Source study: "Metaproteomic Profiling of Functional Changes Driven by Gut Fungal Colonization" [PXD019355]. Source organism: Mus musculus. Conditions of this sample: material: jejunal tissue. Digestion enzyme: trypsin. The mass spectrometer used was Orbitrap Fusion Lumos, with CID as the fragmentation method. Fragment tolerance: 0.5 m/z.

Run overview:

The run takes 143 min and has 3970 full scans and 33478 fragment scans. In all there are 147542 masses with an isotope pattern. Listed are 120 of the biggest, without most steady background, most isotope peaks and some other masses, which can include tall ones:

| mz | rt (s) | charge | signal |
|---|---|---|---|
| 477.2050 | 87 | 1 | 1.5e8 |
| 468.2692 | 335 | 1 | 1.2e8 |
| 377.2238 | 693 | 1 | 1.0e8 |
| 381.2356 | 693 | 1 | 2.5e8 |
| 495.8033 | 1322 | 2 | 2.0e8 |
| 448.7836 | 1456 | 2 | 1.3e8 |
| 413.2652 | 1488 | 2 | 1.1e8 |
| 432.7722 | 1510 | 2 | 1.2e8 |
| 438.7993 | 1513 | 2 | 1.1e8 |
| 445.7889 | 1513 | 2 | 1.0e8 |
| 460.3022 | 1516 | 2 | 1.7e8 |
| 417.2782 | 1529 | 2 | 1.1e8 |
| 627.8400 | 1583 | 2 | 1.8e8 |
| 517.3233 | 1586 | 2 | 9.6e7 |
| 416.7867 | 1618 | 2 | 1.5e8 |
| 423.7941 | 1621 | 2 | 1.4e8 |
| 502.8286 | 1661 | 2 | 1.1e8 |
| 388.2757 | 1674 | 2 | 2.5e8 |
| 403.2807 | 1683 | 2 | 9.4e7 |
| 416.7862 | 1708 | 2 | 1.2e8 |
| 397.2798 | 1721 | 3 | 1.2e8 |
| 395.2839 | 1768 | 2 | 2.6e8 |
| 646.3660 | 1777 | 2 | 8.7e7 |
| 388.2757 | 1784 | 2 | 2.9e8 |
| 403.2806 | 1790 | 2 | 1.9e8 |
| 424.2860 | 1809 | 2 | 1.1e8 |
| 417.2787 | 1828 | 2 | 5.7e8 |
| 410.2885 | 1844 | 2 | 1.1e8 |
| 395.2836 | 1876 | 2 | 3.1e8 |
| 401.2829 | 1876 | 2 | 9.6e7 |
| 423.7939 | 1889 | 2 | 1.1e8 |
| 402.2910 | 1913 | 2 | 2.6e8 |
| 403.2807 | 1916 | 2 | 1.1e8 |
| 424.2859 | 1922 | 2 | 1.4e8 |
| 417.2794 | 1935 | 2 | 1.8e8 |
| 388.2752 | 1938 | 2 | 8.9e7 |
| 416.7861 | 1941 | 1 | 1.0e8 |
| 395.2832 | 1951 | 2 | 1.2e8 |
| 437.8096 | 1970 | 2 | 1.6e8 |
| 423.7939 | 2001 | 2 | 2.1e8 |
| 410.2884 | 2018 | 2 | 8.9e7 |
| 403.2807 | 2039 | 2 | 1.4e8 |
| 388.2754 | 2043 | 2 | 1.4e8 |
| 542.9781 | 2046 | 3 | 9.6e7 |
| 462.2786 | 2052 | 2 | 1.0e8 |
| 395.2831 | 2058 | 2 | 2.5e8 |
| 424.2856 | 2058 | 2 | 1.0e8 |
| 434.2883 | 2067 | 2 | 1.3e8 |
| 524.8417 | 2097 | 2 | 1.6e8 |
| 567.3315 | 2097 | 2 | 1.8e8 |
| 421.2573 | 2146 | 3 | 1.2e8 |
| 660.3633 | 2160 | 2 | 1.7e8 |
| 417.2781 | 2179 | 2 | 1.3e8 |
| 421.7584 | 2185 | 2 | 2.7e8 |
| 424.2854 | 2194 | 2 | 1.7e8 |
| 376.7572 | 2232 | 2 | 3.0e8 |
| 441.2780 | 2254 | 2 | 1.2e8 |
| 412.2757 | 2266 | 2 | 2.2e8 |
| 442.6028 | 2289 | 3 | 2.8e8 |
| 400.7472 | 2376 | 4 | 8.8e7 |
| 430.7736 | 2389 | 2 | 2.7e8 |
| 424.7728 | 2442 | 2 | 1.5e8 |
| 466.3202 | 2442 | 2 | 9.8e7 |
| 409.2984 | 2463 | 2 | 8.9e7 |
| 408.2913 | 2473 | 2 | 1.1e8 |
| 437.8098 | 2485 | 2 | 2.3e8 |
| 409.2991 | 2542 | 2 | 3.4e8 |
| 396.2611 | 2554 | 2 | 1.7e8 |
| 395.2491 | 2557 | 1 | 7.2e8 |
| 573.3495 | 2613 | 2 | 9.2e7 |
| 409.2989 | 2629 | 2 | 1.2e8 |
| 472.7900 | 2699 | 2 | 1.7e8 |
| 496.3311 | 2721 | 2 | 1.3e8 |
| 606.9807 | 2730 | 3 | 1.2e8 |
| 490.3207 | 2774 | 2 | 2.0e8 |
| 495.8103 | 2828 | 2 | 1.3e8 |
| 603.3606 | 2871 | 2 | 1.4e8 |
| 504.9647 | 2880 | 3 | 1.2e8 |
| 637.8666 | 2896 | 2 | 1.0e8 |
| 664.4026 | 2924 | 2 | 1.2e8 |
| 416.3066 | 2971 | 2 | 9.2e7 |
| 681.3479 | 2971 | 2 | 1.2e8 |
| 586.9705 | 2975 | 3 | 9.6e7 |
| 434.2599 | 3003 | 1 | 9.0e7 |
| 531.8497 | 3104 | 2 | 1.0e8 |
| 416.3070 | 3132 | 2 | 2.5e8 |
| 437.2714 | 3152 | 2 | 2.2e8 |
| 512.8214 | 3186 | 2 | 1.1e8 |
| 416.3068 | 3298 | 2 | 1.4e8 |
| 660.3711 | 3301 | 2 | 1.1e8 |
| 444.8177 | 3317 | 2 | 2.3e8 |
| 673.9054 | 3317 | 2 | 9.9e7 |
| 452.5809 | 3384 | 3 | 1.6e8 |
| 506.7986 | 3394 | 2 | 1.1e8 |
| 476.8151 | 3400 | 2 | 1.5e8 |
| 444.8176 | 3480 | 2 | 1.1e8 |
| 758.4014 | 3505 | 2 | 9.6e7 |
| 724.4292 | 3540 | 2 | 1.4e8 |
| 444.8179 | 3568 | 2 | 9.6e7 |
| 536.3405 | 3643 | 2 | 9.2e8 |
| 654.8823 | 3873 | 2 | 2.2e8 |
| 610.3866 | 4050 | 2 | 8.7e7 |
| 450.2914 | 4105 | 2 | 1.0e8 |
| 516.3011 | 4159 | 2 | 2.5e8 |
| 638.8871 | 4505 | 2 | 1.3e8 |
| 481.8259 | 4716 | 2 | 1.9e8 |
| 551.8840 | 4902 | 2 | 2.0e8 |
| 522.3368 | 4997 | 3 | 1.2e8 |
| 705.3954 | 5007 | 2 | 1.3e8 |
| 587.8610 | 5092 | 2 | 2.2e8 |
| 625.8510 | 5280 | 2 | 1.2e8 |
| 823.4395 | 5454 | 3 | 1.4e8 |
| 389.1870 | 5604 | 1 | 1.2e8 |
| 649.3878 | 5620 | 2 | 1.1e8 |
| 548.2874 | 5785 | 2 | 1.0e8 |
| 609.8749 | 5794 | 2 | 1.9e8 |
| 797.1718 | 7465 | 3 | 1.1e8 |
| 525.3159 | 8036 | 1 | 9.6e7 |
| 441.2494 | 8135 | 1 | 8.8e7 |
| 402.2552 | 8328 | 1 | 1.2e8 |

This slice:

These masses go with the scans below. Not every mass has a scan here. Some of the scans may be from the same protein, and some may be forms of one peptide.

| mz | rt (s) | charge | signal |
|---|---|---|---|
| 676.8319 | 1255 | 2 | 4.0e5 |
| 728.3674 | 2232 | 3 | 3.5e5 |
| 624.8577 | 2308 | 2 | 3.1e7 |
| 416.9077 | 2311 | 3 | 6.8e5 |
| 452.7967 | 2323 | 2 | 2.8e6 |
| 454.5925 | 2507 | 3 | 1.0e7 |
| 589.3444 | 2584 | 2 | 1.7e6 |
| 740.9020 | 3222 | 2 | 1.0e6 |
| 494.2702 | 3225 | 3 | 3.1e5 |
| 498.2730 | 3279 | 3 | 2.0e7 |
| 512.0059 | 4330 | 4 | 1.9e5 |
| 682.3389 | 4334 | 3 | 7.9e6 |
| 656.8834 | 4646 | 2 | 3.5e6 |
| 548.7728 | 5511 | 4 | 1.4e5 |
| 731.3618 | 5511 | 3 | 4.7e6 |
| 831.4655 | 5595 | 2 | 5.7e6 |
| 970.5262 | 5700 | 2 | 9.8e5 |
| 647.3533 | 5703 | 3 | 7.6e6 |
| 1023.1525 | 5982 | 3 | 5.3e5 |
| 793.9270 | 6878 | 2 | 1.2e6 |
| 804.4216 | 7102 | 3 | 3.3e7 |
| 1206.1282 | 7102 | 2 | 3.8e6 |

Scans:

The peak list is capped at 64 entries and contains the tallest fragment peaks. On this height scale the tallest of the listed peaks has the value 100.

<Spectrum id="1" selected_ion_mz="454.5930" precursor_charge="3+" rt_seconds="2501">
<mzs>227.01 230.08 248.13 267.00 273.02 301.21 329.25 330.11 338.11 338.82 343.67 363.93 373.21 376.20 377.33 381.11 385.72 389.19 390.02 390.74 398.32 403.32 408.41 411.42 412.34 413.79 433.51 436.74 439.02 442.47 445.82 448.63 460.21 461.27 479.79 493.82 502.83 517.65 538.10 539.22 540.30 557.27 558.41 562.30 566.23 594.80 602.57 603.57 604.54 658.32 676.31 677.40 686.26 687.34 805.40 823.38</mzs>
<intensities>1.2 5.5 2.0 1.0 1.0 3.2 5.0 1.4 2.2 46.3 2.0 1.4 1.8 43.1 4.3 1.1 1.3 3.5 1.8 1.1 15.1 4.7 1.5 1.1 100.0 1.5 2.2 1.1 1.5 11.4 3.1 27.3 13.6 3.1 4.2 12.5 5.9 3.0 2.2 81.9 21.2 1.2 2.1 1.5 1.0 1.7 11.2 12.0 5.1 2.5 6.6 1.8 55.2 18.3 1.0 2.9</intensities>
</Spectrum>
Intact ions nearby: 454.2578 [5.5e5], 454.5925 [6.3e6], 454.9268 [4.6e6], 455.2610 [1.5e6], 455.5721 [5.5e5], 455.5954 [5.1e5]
Match: (+229.16)-VMPEHYK(+229.16), near certain
From: Galectin-4 (Lgals4, Q8K419) (or a close relative)
Fragment assignments:
mz,ion
301.21,a1
329.25,b1
338.82,y3 2+
376.20,y1
377.33,y1 iso1
412.34,b5 2+
448.63,p-H2O 3+
460.21,b2
461.27,b2 iso1
493.82,b6 2+
517.65,y6 2+
539.22,y2
540.30,y2 iso1
676.31,y3
677.40,y3 iso1
686.26,b4
687.34,b4 iso1
823.38,b5

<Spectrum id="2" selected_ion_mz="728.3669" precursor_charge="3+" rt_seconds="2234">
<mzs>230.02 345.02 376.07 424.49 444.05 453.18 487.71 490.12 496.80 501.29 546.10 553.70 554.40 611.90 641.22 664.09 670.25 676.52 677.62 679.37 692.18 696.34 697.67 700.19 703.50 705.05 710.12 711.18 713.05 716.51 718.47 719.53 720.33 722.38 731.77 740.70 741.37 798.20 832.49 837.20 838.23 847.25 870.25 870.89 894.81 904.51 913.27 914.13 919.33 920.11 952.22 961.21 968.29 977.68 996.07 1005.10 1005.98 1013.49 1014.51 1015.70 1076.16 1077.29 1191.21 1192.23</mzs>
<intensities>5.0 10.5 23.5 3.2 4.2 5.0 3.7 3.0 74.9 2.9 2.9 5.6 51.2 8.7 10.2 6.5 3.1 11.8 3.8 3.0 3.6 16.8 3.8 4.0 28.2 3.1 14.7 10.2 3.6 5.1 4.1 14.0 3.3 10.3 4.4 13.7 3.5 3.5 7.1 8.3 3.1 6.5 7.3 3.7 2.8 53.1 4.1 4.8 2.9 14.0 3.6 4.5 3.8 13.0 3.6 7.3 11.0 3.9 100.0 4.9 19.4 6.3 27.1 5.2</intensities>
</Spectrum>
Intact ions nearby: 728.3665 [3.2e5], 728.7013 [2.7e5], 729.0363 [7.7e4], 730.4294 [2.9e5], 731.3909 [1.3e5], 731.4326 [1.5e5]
Match: (+229.16)-DVGSDEEDDSGK(+229.16)DK(+229.16), near certain
From: Heat shock protein HSP 90-beta (Hsp90ab1, P11499)
Fragment assignments:
mz,ion
345.02,b1
376.07,y1
444.05,b2
496.80,y5 2+
501.29,b3
554.40,y6 2+
611.90,y7 2+
676.52,y8 2+
722.38,p-H2O 3+
740.70,y9 2+
798.20,y10 2+
870.25,y12 2+
904.51,b13 2+
920.11,y13 2+
961.21,b7
1076.16,b8
1077.29,b8 iso1
1191.21,b9
1192.23,b9 iso1

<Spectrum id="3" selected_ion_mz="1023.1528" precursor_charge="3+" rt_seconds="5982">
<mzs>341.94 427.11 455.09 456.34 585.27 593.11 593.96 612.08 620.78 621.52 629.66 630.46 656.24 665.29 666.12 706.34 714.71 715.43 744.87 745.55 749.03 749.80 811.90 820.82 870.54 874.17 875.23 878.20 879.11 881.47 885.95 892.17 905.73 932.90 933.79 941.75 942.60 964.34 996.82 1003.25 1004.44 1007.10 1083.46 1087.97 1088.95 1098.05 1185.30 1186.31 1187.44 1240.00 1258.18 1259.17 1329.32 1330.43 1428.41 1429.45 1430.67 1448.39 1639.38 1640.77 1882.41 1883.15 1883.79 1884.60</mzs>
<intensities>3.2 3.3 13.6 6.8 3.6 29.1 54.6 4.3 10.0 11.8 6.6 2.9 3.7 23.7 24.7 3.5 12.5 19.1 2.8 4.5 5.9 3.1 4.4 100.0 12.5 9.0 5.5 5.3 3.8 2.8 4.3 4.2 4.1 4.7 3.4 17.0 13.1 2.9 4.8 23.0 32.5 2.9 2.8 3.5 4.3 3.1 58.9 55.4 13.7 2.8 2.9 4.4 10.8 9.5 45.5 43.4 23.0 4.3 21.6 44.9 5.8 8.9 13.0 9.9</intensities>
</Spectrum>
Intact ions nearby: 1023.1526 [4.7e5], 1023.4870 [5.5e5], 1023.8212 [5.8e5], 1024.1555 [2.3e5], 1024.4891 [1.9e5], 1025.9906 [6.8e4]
Match: (+229.16)-DEVTAEEPSAAVPDEIPPLEGDEDASR, very likely
From: Heat shock protein HSP 90-beta (Hsp90ab1, P11499)
Fragment assignments:
mz,ion
593.11,y11 2+
593.96,b9 2+
656.24,b4-H2O
665.29,b11 2+
714.71,y13 2+ or b12 2+
749.03,y7
820.82,b14 2+
874.17,b6
875.23,b6 iso1
878.20,y8
879.11,y8 iso1
941.75,b16 2+
1003.25,b7
1185.30,y11
1186.31,y11 iso1
1329.32,b11
1330.43,b11 iso1
1428.41,b12
1429.45,b12 iso1
1639.38,y15
1640.77,b14

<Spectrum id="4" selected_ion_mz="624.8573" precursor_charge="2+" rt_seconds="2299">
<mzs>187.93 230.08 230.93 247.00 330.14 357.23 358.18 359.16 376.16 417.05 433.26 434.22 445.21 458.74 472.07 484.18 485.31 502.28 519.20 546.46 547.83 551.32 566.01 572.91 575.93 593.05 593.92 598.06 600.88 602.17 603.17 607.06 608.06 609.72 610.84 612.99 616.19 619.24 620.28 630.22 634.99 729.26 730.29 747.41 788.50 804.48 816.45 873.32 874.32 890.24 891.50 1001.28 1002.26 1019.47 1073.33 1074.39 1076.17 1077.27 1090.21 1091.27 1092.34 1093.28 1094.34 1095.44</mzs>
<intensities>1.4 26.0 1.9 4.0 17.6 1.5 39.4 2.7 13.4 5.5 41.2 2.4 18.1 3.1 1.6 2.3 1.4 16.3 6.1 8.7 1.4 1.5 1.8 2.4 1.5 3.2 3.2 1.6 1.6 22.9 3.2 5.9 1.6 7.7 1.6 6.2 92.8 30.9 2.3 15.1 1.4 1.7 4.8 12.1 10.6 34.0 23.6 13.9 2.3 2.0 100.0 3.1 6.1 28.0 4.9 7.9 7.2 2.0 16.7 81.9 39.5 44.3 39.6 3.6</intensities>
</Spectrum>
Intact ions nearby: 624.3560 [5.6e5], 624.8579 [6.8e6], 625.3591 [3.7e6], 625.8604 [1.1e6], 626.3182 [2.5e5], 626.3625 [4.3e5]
Match: (+229.16)-QSGQWGK(+229.16), near certain
From: Galectin-4 (Lgals4, Q8K419)
Fragment assignments:
mz,ion
330.14,a1
358.18,b1
376.16,y1
417.05,a2
433.26,y2
434.22,y2 iso1
445.21,b2
484.18,b3-H2O
502.28,b3
602.17,y3-NH3 or a4
616.19,p-H2O 2+
619.24,y3
620.28,y3 iso1
630.22,b4
730.29,y4-NH3
747.41,y4
804.48,y5
816.45,b5
873.32,b6
874.32,b6 iso1
891.50,y6

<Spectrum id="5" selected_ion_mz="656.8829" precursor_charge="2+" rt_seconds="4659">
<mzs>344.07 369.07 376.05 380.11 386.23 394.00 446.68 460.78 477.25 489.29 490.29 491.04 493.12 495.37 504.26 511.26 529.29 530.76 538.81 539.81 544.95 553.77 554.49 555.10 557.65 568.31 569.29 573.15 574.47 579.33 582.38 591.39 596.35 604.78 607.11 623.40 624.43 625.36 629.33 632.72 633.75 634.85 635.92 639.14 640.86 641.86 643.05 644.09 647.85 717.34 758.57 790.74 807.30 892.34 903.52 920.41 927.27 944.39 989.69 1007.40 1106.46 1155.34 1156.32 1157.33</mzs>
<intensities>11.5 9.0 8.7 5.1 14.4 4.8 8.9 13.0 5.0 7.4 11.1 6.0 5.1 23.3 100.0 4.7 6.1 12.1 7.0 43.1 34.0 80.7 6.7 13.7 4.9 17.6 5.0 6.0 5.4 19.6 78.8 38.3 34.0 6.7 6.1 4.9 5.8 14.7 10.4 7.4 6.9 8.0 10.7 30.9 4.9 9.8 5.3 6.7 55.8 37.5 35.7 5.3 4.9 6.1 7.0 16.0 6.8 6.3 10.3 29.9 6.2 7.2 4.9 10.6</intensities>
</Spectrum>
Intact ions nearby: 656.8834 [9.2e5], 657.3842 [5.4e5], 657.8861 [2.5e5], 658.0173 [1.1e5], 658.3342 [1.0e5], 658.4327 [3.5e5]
Match: (+229.16)-RPIPGGLSVGM, near certain
From: Galectin-4 (Lgals4, Q8K419) (or a close relative)
Fragment assignments:
mz,ion
386.23,b1
460.78,b7 2+
504.26,b8 2+
553.77,b9 2+
568.31,a3
579.33,b3-NH3
582.38,b10 2+
596.35,b3
647.85,p-H2O 2+
717.34,y8
807.30,b6
903.52,b7-NH3
920.41,b7

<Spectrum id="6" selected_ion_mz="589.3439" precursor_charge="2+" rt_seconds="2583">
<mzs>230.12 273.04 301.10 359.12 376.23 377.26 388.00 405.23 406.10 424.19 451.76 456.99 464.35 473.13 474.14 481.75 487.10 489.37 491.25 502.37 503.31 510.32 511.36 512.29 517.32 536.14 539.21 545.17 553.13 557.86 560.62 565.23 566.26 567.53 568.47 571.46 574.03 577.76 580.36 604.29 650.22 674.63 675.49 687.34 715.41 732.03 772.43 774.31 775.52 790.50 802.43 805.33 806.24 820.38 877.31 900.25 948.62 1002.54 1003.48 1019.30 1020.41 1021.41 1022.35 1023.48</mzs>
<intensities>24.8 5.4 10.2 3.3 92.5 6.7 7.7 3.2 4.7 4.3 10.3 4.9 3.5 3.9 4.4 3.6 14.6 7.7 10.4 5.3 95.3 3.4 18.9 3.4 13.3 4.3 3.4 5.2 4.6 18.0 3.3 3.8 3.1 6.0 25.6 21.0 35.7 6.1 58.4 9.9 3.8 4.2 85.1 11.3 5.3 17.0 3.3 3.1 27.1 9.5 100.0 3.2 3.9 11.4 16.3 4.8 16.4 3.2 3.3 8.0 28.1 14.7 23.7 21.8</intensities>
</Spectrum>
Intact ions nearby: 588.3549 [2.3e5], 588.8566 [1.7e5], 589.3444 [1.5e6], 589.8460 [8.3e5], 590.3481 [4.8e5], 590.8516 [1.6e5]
Match: (+229.16)-ASDALDK(+229.16), near certain
From: Heat shock protein HSP 90-beta (Hsp90ab1, P11499) (or a close relative)
Fragment assignments:
mz,ion
273.04,a1
301.10,b1
359.12,y1-NH3
376.23,y1
377.26,y1 iso1
474.14,y2-NH3
491.25,y2
503.31,b3
574.03,b4
580.36,p-H2O 2+
604.29,y3
675.49,y4
687.34,b5
772.43,y5-H2O
790.50,y5
802.43,b6
877.31,y6

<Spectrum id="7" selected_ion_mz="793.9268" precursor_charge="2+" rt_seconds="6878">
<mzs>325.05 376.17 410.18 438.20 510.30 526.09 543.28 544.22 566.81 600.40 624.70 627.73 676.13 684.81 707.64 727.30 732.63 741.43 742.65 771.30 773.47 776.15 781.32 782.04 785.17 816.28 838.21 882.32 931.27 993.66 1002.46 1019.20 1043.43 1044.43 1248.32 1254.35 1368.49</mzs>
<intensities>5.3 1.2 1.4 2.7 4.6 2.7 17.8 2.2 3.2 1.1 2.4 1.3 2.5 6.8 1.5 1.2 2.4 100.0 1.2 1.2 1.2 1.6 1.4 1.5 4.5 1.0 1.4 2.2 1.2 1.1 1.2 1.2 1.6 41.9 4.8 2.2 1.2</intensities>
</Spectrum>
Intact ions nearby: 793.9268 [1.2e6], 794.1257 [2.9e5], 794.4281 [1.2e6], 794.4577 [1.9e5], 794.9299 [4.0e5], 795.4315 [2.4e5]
Match: (+229.16)-GVVDSEDLPLNIS, likely / (+229.16)-GVVDSEDIPLNLS, long shot
Leucine and isoleucine cannot be told apart here.
From: Heat shock protein HSP 90-beta (Hsp90ab1, P11499) (or a close relative)
Fragment assignments (first sequence):
mz,ion
526.09,y5-NH3
543.28,y5
544.22,y5 iso1
882.32,y8-H2O
1044.43,b8
1254.35,b10

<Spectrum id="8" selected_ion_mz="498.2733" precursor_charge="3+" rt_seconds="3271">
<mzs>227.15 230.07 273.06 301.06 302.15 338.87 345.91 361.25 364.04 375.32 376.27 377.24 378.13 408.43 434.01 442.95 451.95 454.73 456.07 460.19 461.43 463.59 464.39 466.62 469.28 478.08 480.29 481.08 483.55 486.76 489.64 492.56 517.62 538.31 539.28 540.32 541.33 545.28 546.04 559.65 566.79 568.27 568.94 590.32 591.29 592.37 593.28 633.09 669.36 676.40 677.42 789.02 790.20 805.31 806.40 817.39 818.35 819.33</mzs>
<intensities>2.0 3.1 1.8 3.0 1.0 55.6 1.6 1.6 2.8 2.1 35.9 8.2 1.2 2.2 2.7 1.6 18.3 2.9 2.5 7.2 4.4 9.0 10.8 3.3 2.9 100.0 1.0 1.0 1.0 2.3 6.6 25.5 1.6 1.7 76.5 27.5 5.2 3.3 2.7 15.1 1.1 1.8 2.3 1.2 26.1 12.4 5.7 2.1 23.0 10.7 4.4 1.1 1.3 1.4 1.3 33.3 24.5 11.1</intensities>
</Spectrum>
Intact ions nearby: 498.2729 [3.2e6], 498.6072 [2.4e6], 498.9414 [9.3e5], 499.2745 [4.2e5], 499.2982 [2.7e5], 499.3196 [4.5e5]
Compared with scan 1, this peptide measures about 131.04 Da heavier. Recurring here: scan 1's y1, y2, y3 and y3 2+. Shifted by that mass, divided by the ion's charge: scan 1's b1 to 460.19 (b2 here), b2 to 591.29 (b3 here), b4 to 817.39 (b5 here), b5 2+ to 478.08 (b6 2+ here), b6 2+ to 559.65 (b7 2+ here).
Match: (+229.16)-MVMPEHYK(+229.16), near certain
From: Galectin-4 (Lgals4, Q8K419) (or a close relative)
Fragment assignments:
mz,ion
338.87,y3 2+
376.27,y1
377.24,y1 iso1
451.95,y5 2+
460.19,b2
478.08,b6 2+
492.56,p-H2O 3+
539.28,y2
540.32,y2 iso1
559.65,b7 2+
591.29,b3
592.37,b3 iso1
676.40,y3
677.42,y3 iso1
817.39,b5

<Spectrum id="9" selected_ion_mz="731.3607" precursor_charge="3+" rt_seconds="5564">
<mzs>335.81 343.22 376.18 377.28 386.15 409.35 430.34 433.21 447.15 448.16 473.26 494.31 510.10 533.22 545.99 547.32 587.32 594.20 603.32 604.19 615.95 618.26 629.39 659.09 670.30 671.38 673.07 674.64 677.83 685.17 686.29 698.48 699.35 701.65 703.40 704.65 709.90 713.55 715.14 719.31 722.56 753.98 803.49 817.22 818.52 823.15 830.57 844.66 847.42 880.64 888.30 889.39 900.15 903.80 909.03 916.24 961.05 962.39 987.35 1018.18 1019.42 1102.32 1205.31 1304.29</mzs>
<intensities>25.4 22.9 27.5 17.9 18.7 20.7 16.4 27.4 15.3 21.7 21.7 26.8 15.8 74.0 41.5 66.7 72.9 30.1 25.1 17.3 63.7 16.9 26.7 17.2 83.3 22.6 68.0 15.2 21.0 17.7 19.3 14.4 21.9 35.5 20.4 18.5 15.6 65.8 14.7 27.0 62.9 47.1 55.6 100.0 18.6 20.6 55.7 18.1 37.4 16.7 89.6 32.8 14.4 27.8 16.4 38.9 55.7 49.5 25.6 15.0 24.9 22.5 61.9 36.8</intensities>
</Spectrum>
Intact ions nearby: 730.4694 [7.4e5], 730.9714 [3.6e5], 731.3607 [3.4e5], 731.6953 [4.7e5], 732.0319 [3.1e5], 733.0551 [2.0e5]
Match: (+229.16)-FAVGQDDGADVAFHFNPR, near certain
From: Galectin-4 (Lgals4, Q8K419) (or a close relative)
Fragment assignments:
mz,ion
335.81,y5 2+
386.15,y3
409.35,y6 2+
448.16,b2
494.31,y8 2+
533.22,y4
545.99,b9 2+
547.32,b3
587.32,y10 2+
594.20,b10-H2O 2+
603.32,b10 2+
615.95,y11 2+
670.30,y5
671.38,y5 iso1
673.07,y12 2+
817.22,y6
823.15,y15 2+
830.57,b14 2+
847.42,b6
888.30,y7
889.39,y7 iso1
903.80,b15 2+
961.05,b16 2+
962.39,b7
987.35,y8
1019.42,b8
1102.32,y9
1205.31,b10

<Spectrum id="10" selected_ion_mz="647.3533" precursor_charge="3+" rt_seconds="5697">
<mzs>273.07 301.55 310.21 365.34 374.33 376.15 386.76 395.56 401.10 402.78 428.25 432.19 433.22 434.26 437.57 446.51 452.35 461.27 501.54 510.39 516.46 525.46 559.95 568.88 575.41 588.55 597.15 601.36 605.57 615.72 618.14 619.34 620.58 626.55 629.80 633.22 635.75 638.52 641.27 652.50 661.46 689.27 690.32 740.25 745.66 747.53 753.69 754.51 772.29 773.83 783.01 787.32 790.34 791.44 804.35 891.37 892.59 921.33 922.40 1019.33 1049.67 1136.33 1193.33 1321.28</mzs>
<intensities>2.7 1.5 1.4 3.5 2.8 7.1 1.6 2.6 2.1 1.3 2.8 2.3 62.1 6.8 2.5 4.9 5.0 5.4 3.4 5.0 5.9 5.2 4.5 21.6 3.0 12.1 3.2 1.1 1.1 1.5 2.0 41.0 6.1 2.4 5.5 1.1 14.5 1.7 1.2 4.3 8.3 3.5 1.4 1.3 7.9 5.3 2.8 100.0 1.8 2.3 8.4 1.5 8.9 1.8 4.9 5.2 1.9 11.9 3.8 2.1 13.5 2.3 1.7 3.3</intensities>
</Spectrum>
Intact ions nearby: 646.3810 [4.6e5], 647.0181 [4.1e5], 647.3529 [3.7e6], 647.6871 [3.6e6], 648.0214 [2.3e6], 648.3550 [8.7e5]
Against scan 4, this peptide measures about 691.34 Da heavier. The peaks in common include scan 4's y1, y2, y3, y5 and y6. Shifted by that mass: scan 4's b1 to 1049.67 (b7 here).
Match: (+229.16)-VVFNTMQSGQWGK(+229.16), near certain
From: Galectin-4 (Lgals4, Q8K419)
Fragment assignments:
mz,ion
376.15,y1
428.25,b2
433.22,y2
434.26,y2 iso1
461.27,b6 2+
510.39,y7 2+
568.88,b8 2+
575.41,b3
588.55,b9-H2O 2+
597.15,b9 2+
619.34,y3
661.46,b10 2+
689.27,b4
690.32,b4 iso1
754.51,b11 2+
773.83,b12-H2O 2+
783.01,b12 2+
790.34,b5
791.44,b5 iso1
804.35,y5
891.37,y6
921.33,b6
922.40,b6 iso1
1019.33,y7
1049.67,b7

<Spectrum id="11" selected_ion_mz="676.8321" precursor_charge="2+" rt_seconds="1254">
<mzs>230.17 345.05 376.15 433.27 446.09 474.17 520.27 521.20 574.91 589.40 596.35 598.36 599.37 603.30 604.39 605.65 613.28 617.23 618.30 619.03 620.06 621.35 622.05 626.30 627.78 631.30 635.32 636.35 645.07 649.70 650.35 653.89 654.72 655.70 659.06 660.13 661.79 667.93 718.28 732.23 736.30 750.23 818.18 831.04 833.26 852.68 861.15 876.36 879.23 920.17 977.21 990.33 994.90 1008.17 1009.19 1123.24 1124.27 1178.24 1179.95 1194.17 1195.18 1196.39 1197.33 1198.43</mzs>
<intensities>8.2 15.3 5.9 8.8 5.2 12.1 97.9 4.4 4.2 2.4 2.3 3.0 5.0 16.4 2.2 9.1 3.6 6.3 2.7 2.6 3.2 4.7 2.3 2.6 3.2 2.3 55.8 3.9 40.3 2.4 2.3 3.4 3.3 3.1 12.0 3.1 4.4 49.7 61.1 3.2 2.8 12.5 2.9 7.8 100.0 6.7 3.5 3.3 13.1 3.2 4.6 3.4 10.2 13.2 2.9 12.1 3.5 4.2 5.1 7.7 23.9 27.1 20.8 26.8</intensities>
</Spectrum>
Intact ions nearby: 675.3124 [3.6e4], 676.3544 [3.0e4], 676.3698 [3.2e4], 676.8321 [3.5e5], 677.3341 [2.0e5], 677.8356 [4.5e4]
Match: (+229.16)-DEEDDSGK(+229.16), near certain
From: Heat shock protein HSP 90-beta (Hsp90ab1, P11499)
Fragment assignments:
mz,ion
345.05,b1
376.15,y1
433.27,y2
446.09,a2
474.17,b2
520.27,y3
521.20,y3 iso1
603.30,b3
604.39,b3 iso1
617.23,y4-H2O
635.32,y4
636.35,y4 iso1
667.93,p-H2O 2+
718.28,b4
732.23,y5-H2O
750.23,y5
833.26,b5
879.23,y6
920.17,b6
977.21,b7
990.33,y7-H2O

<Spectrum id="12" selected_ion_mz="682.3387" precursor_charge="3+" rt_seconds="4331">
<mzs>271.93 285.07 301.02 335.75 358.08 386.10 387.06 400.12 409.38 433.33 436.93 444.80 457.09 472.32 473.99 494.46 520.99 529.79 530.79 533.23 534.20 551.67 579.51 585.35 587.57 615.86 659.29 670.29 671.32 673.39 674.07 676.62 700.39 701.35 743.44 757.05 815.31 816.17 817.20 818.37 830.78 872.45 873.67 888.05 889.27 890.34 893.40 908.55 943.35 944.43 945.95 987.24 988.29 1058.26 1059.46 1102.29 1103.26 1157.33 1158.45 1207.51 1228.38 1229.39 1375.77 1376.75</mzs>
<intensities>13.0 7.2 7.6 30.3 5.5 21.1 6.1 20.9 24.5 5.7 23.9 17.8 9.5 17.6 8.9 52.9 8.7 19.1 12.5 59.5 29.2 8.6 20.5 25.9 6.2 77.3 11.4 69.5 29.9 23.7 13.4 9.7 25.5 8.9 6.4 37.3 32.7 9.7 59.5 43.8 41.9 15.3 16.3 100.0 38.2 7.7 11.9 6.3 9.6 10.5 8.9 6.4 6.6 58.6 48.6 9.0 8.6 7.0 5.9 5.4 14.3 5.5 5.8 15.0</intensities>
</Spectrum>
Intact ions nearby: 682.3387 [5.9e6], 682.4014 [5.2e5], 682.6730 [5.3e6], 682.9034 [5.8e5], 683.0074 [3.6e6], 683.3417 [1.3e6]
Compared with scan 9, this peptide measures about 147.07 Da lighter. Shared peaks include that scan's y6, y6 2+, y8, y8 2+, y9, y10 2+, y11 2+ and y12 2+. Shifted by that mass: that scan's b2 to 301.02 (b1 here), b3 to 400.12 (b2 here), b6 to 700.39 (b5 here), b7 to 815.31 (b6 here), b8 to 872.45 (b7 here).
Match: (+229.16)-AVGQDDGADVAFHFNPR, near certain
From: Galectin-4 (Lgals4, Q8K419) (or a close relative)
Fragment assignments:
mz,ion
271.93,y2
301.02,b1
335.75,y5 2+
386.10,y3
387.06,y3 iso1
400.12,b2
409.38,y6 2+
444.80,y7 2+
457.09,b3
472.32,b8 2+
494.46,y8 2+
529.79,b9 2+
533.23,y4
551.67,y9 2+
579.51,b10 2+
585.35,b4
587.57,y10 2+
615.86,y11 2+
670.29,y5
671.32,y5 iso1
673.39,y12 2+
676.62,p-H2O 3+
700.39,b5
701.35,b5 iso1
757.05,b13 2+
815.31,b6
816.17,b6 iso1
817.20,y6
830.78,b14 2+
872.45,b7
943.35,b8
987.24,y8
1058.26,b9
1059.46,b9 iso1
1102.29,y9
1157.33,b10
1158.45,b10 iso1
1228.38,b11
1229.39,b11 iso1
1375.77,b12

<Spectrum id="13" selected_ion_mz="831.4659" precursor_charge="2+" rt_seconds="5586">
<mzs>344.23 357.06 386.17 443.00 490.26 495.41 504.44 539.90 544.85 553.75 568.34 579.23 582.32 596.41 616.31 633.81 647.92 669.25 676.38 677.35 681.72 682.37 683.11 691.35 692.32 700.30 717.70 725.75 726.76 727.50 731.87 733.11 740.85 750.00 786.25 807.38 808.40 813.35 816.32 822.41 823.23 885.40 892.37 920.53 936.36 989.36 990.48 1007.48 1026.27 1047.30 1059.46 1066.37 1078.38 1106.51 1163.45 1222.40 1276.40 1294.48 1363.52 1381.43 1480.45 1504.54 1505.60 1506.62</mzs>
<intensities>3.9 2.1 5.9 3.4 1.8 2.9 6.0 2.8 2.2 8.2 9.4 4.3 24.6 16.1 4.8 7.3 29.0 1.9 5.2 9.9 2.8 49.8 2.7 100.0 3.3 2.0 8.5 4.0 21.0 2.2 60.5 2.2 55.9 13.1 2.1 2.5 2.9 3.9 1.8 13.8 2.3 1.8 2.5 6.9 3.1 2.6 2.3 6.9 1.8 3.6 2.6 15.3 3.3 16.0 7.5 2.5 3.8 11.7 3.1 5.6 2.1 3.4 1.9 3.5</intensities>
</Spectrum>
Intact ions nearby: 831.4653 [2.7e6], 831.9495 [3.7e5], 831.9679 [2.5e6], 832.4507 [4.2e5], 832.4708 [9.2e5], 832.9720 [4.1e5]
Compared with scan 5, this peptide measures about 349.17 Da heavier. Recurring here: that scan's b1, b3, b6, b7, b9 2+ and b10 2+. Shifted by that mass: that scan's y8 to 1066.37 (y11 here).
Match: (+229.16)-RPIPGGLSVGMSVY, near certain
From: Galectin-4 (Lgals4, Q8K419)
Fragment assignments:
mz,ion
386.17,b1
553.75,b9 2+
568.34,a3
579.23,b3-NH3
582.32,b10 2+
596.41,b3
647.92,b11 2+
676.38,b4-NH3
682.37,b12-H2O 2+
691.35,b12 2+
731.87,b13-H2O 2+
740.85,b13 2+
807.38,b6
822.41,p-H2O 2+
892.37,a7
920.53,b7
989.36,b8-H2O
1007.48,b8
1066.37,y11
1106.51,b9
1163.45,b10
1294.48,b11
1363.52,b12-H2O
1381.43,b12

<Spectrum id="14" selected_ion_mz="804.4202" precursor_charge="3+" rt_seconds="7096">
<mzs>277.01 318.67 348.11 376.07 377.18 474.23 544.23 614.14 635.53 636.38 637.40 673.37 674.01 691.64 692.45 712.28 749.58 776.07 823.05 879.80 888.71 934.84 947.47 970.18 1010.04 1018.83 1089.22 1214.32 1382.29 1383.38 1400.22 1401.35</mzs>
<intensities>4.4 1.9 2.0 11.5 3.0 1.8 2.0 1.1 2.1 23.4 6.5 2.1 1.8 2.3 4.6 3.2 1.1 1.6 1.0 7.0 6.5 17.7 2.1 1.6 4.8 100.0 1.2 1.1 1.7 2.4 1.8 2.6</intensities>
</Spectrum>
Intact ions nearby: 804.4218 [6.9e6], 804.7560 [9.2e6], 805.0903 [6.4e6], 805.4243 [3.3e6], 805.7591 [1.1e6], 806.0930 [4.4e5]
Match: (+42.01)-AYVPAPGYQPTYNPTLPYK(+229.16), near certain
From: Galectin-4 (Lgals4, Q8K419) (or a close relative)
Fragment assignments:
mz,ion
277.01,b2
376.07,b3
377.18,b3 iso1
544.23,b5
636.38,y3
637.40,y3 iso1
712.28,y10 2+
934.84,y14 2+
947.47,y6
1018.83,y16 2+ or b18 2+

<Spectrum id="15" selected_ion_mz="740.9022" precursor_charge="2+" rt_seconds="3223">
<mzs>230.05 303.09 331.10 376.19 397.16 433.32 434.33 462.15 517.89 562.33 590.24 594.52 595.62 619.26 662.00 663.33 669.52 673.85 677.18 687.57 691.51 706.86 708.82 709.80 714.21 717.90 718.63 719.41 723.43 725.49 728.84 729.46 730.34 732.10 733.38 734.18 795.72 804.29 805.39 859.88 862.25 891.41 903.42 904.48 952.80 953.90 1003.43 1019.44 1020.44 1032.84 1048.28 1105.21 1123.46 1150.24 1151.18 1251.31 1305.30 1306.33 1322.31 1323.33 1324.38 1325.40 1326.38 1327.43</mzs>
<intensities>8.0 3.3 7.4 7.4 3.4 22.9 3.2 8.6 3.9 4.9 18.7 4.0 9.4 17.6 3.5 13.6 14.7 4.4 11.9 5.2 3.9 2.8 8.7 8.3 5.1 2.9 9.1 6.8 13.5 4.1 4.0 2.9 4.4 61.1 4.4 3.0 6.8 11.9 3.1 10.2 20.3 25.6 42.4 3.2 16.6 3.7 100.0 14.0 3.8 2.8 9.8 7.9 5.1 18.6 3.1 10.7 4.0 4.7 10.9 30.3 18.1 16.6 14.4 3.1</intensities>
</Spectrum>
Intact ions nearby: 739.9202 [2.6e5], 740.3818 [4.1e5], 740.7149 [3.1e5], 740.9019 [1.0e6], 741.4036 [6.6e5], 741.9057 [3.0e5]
Compared with scan 4, the neutral mass is about 232.09 Da heavier. The peaks in common include scan 4's y1, y2, y3, y5 and y6. Shifted by that mass: that scan's b1 to 590.24 (b3 here), b2 to 677.18 (b4 here), b4 to 862.25 (b6 here), b5 to 1048.28 (b7 here), b6 to 1105.21 (b8 here).
Match: (+229.16)-TMQSGQWGK(+229.16), near certain
From: Galectin-4 (Lgals4, Q8K419)
Fragment assignments:
mz,ion
303.09,a1
331.10,b1
376.19,y1
433.32,y2
462.15,b2
562.33,a3
590.24,b3
619.26,y3
677.18,b4
730.34,y4-NH3
732.10,p-H2O 2+
804.29,y5
805.39,y5 iso1
862.25,b6
891.41,y6
1019.44,y7
1048.28,b7
1105.21,b8
1150.24,y8
1151.18,y8 iso1

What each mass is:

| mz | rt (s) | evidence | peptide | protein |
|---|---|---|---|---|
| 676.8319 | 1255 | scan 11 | (+229.16)-DEEDDSGK(+229.16) | Hsp90ab1 |
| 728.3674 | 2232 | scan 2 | (+229.16)-DVGSDEEDDSGK(+229.16)DK(+229.16) | Hsp90ab1 |
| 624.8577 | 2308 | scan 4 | (+229.16)-QSGQWGK(+229.16) | Lgals4 |
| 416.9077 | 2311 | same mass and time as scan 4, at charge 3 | (+229.16)-QSGQWGK(+229.16) | Lgals4 |
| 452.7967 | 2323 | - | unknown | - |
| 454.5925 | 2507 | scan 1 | (+229.16)-VMPEHYK(+229.16) | Lgals4 (or a close relative) |
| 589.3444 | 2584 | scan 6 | (+229.16)-ASDALDK(+229.16) | Hsp90ab1 (or a close relative) |
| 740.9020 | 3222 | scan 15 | (+229.16)-TMQSGQWGK(+229.16) | Lgals4 |
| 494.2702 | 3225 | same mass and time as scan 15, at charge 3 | (+229.16)-TMQSGQWGK(+229.16) | Lgals4 |
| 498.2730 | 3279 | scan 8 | (+229.16)-MVMPEHYK(+229.16) | Lgals4 (or a close relative) |
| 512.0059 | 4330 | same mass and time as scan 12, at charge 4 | (+229.16)-AVGQDDGADVAFHFNPR | Lgals4 (or a close relative) |
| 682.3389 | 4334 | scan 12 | (+229.16)-AVGQDDGADVAFHFNPR | Lgals4 (or a close relative) |
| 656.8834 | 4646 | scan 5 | (+229.16)-RPIPGGLSVGM | Lgals4 (or a close relative) |
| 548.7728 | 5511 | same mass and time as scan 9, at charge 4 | (+229.16)-FAVGQDDGADVAFHFNPR | Lgals4 (or a close relative) |
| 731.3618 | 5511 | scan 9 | (+229.16)-FAVGQDDGADVAFHFNPR | Lgals4 (or a close relative) |
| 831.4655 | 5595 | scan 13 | (+229.16)-RPIPGGLSVGMSVY | Lgals4 |
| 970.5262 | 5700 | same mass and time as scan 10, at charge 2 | (+229.16)-VVFNTMQSGQWGK(+229.16) | Lgals4 |
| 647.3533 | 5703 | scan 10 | (+229.16)-VVFNTMQSGQWGK(+229.16) | Lgals4 |
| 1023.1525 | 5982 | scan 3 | (+229.16)-DEVTAEEPSAAVPDEIPPLEGDEDASR | Hsp90ab1 |
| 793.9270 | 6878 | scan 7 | (+229.16)-GVVDSEDLPLNIS (I or L uncertain) | Hsp90ab1 (or a close relative) |
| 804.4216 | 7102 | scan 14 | (+42.01)-AYVPAPGYQPTYNPTLPYK(+229.16) | Lgals4 (or a close relative) |
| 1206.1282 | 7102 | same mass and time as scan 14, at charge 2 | (+42.01)-AYVPAPGYQPTYNPTLPYK(+229.16) | Lgals4 (or a close relative) |

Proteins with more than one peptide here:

- Scans 1, 4, 5, 8, 9, 10, 12, 13, 14 and 15: 10 peptides of Galectin-4 (Lgals4, Q8K419). These scans cover residues 2-34, 50-67, 74-86 and 106-113 of its 326 residues. 6 of the peptides could also come from a close relative.
- Scans 2, 3, 6, 7 and 11: 5 peptides of Heat shock protein HSP 90-beta (Hsp90ab1, P11499). These scans cover residues 47-53, 252-265, 379-391 and 693-719 of its 724 residues. 2 of the peptides could also come from a close relative.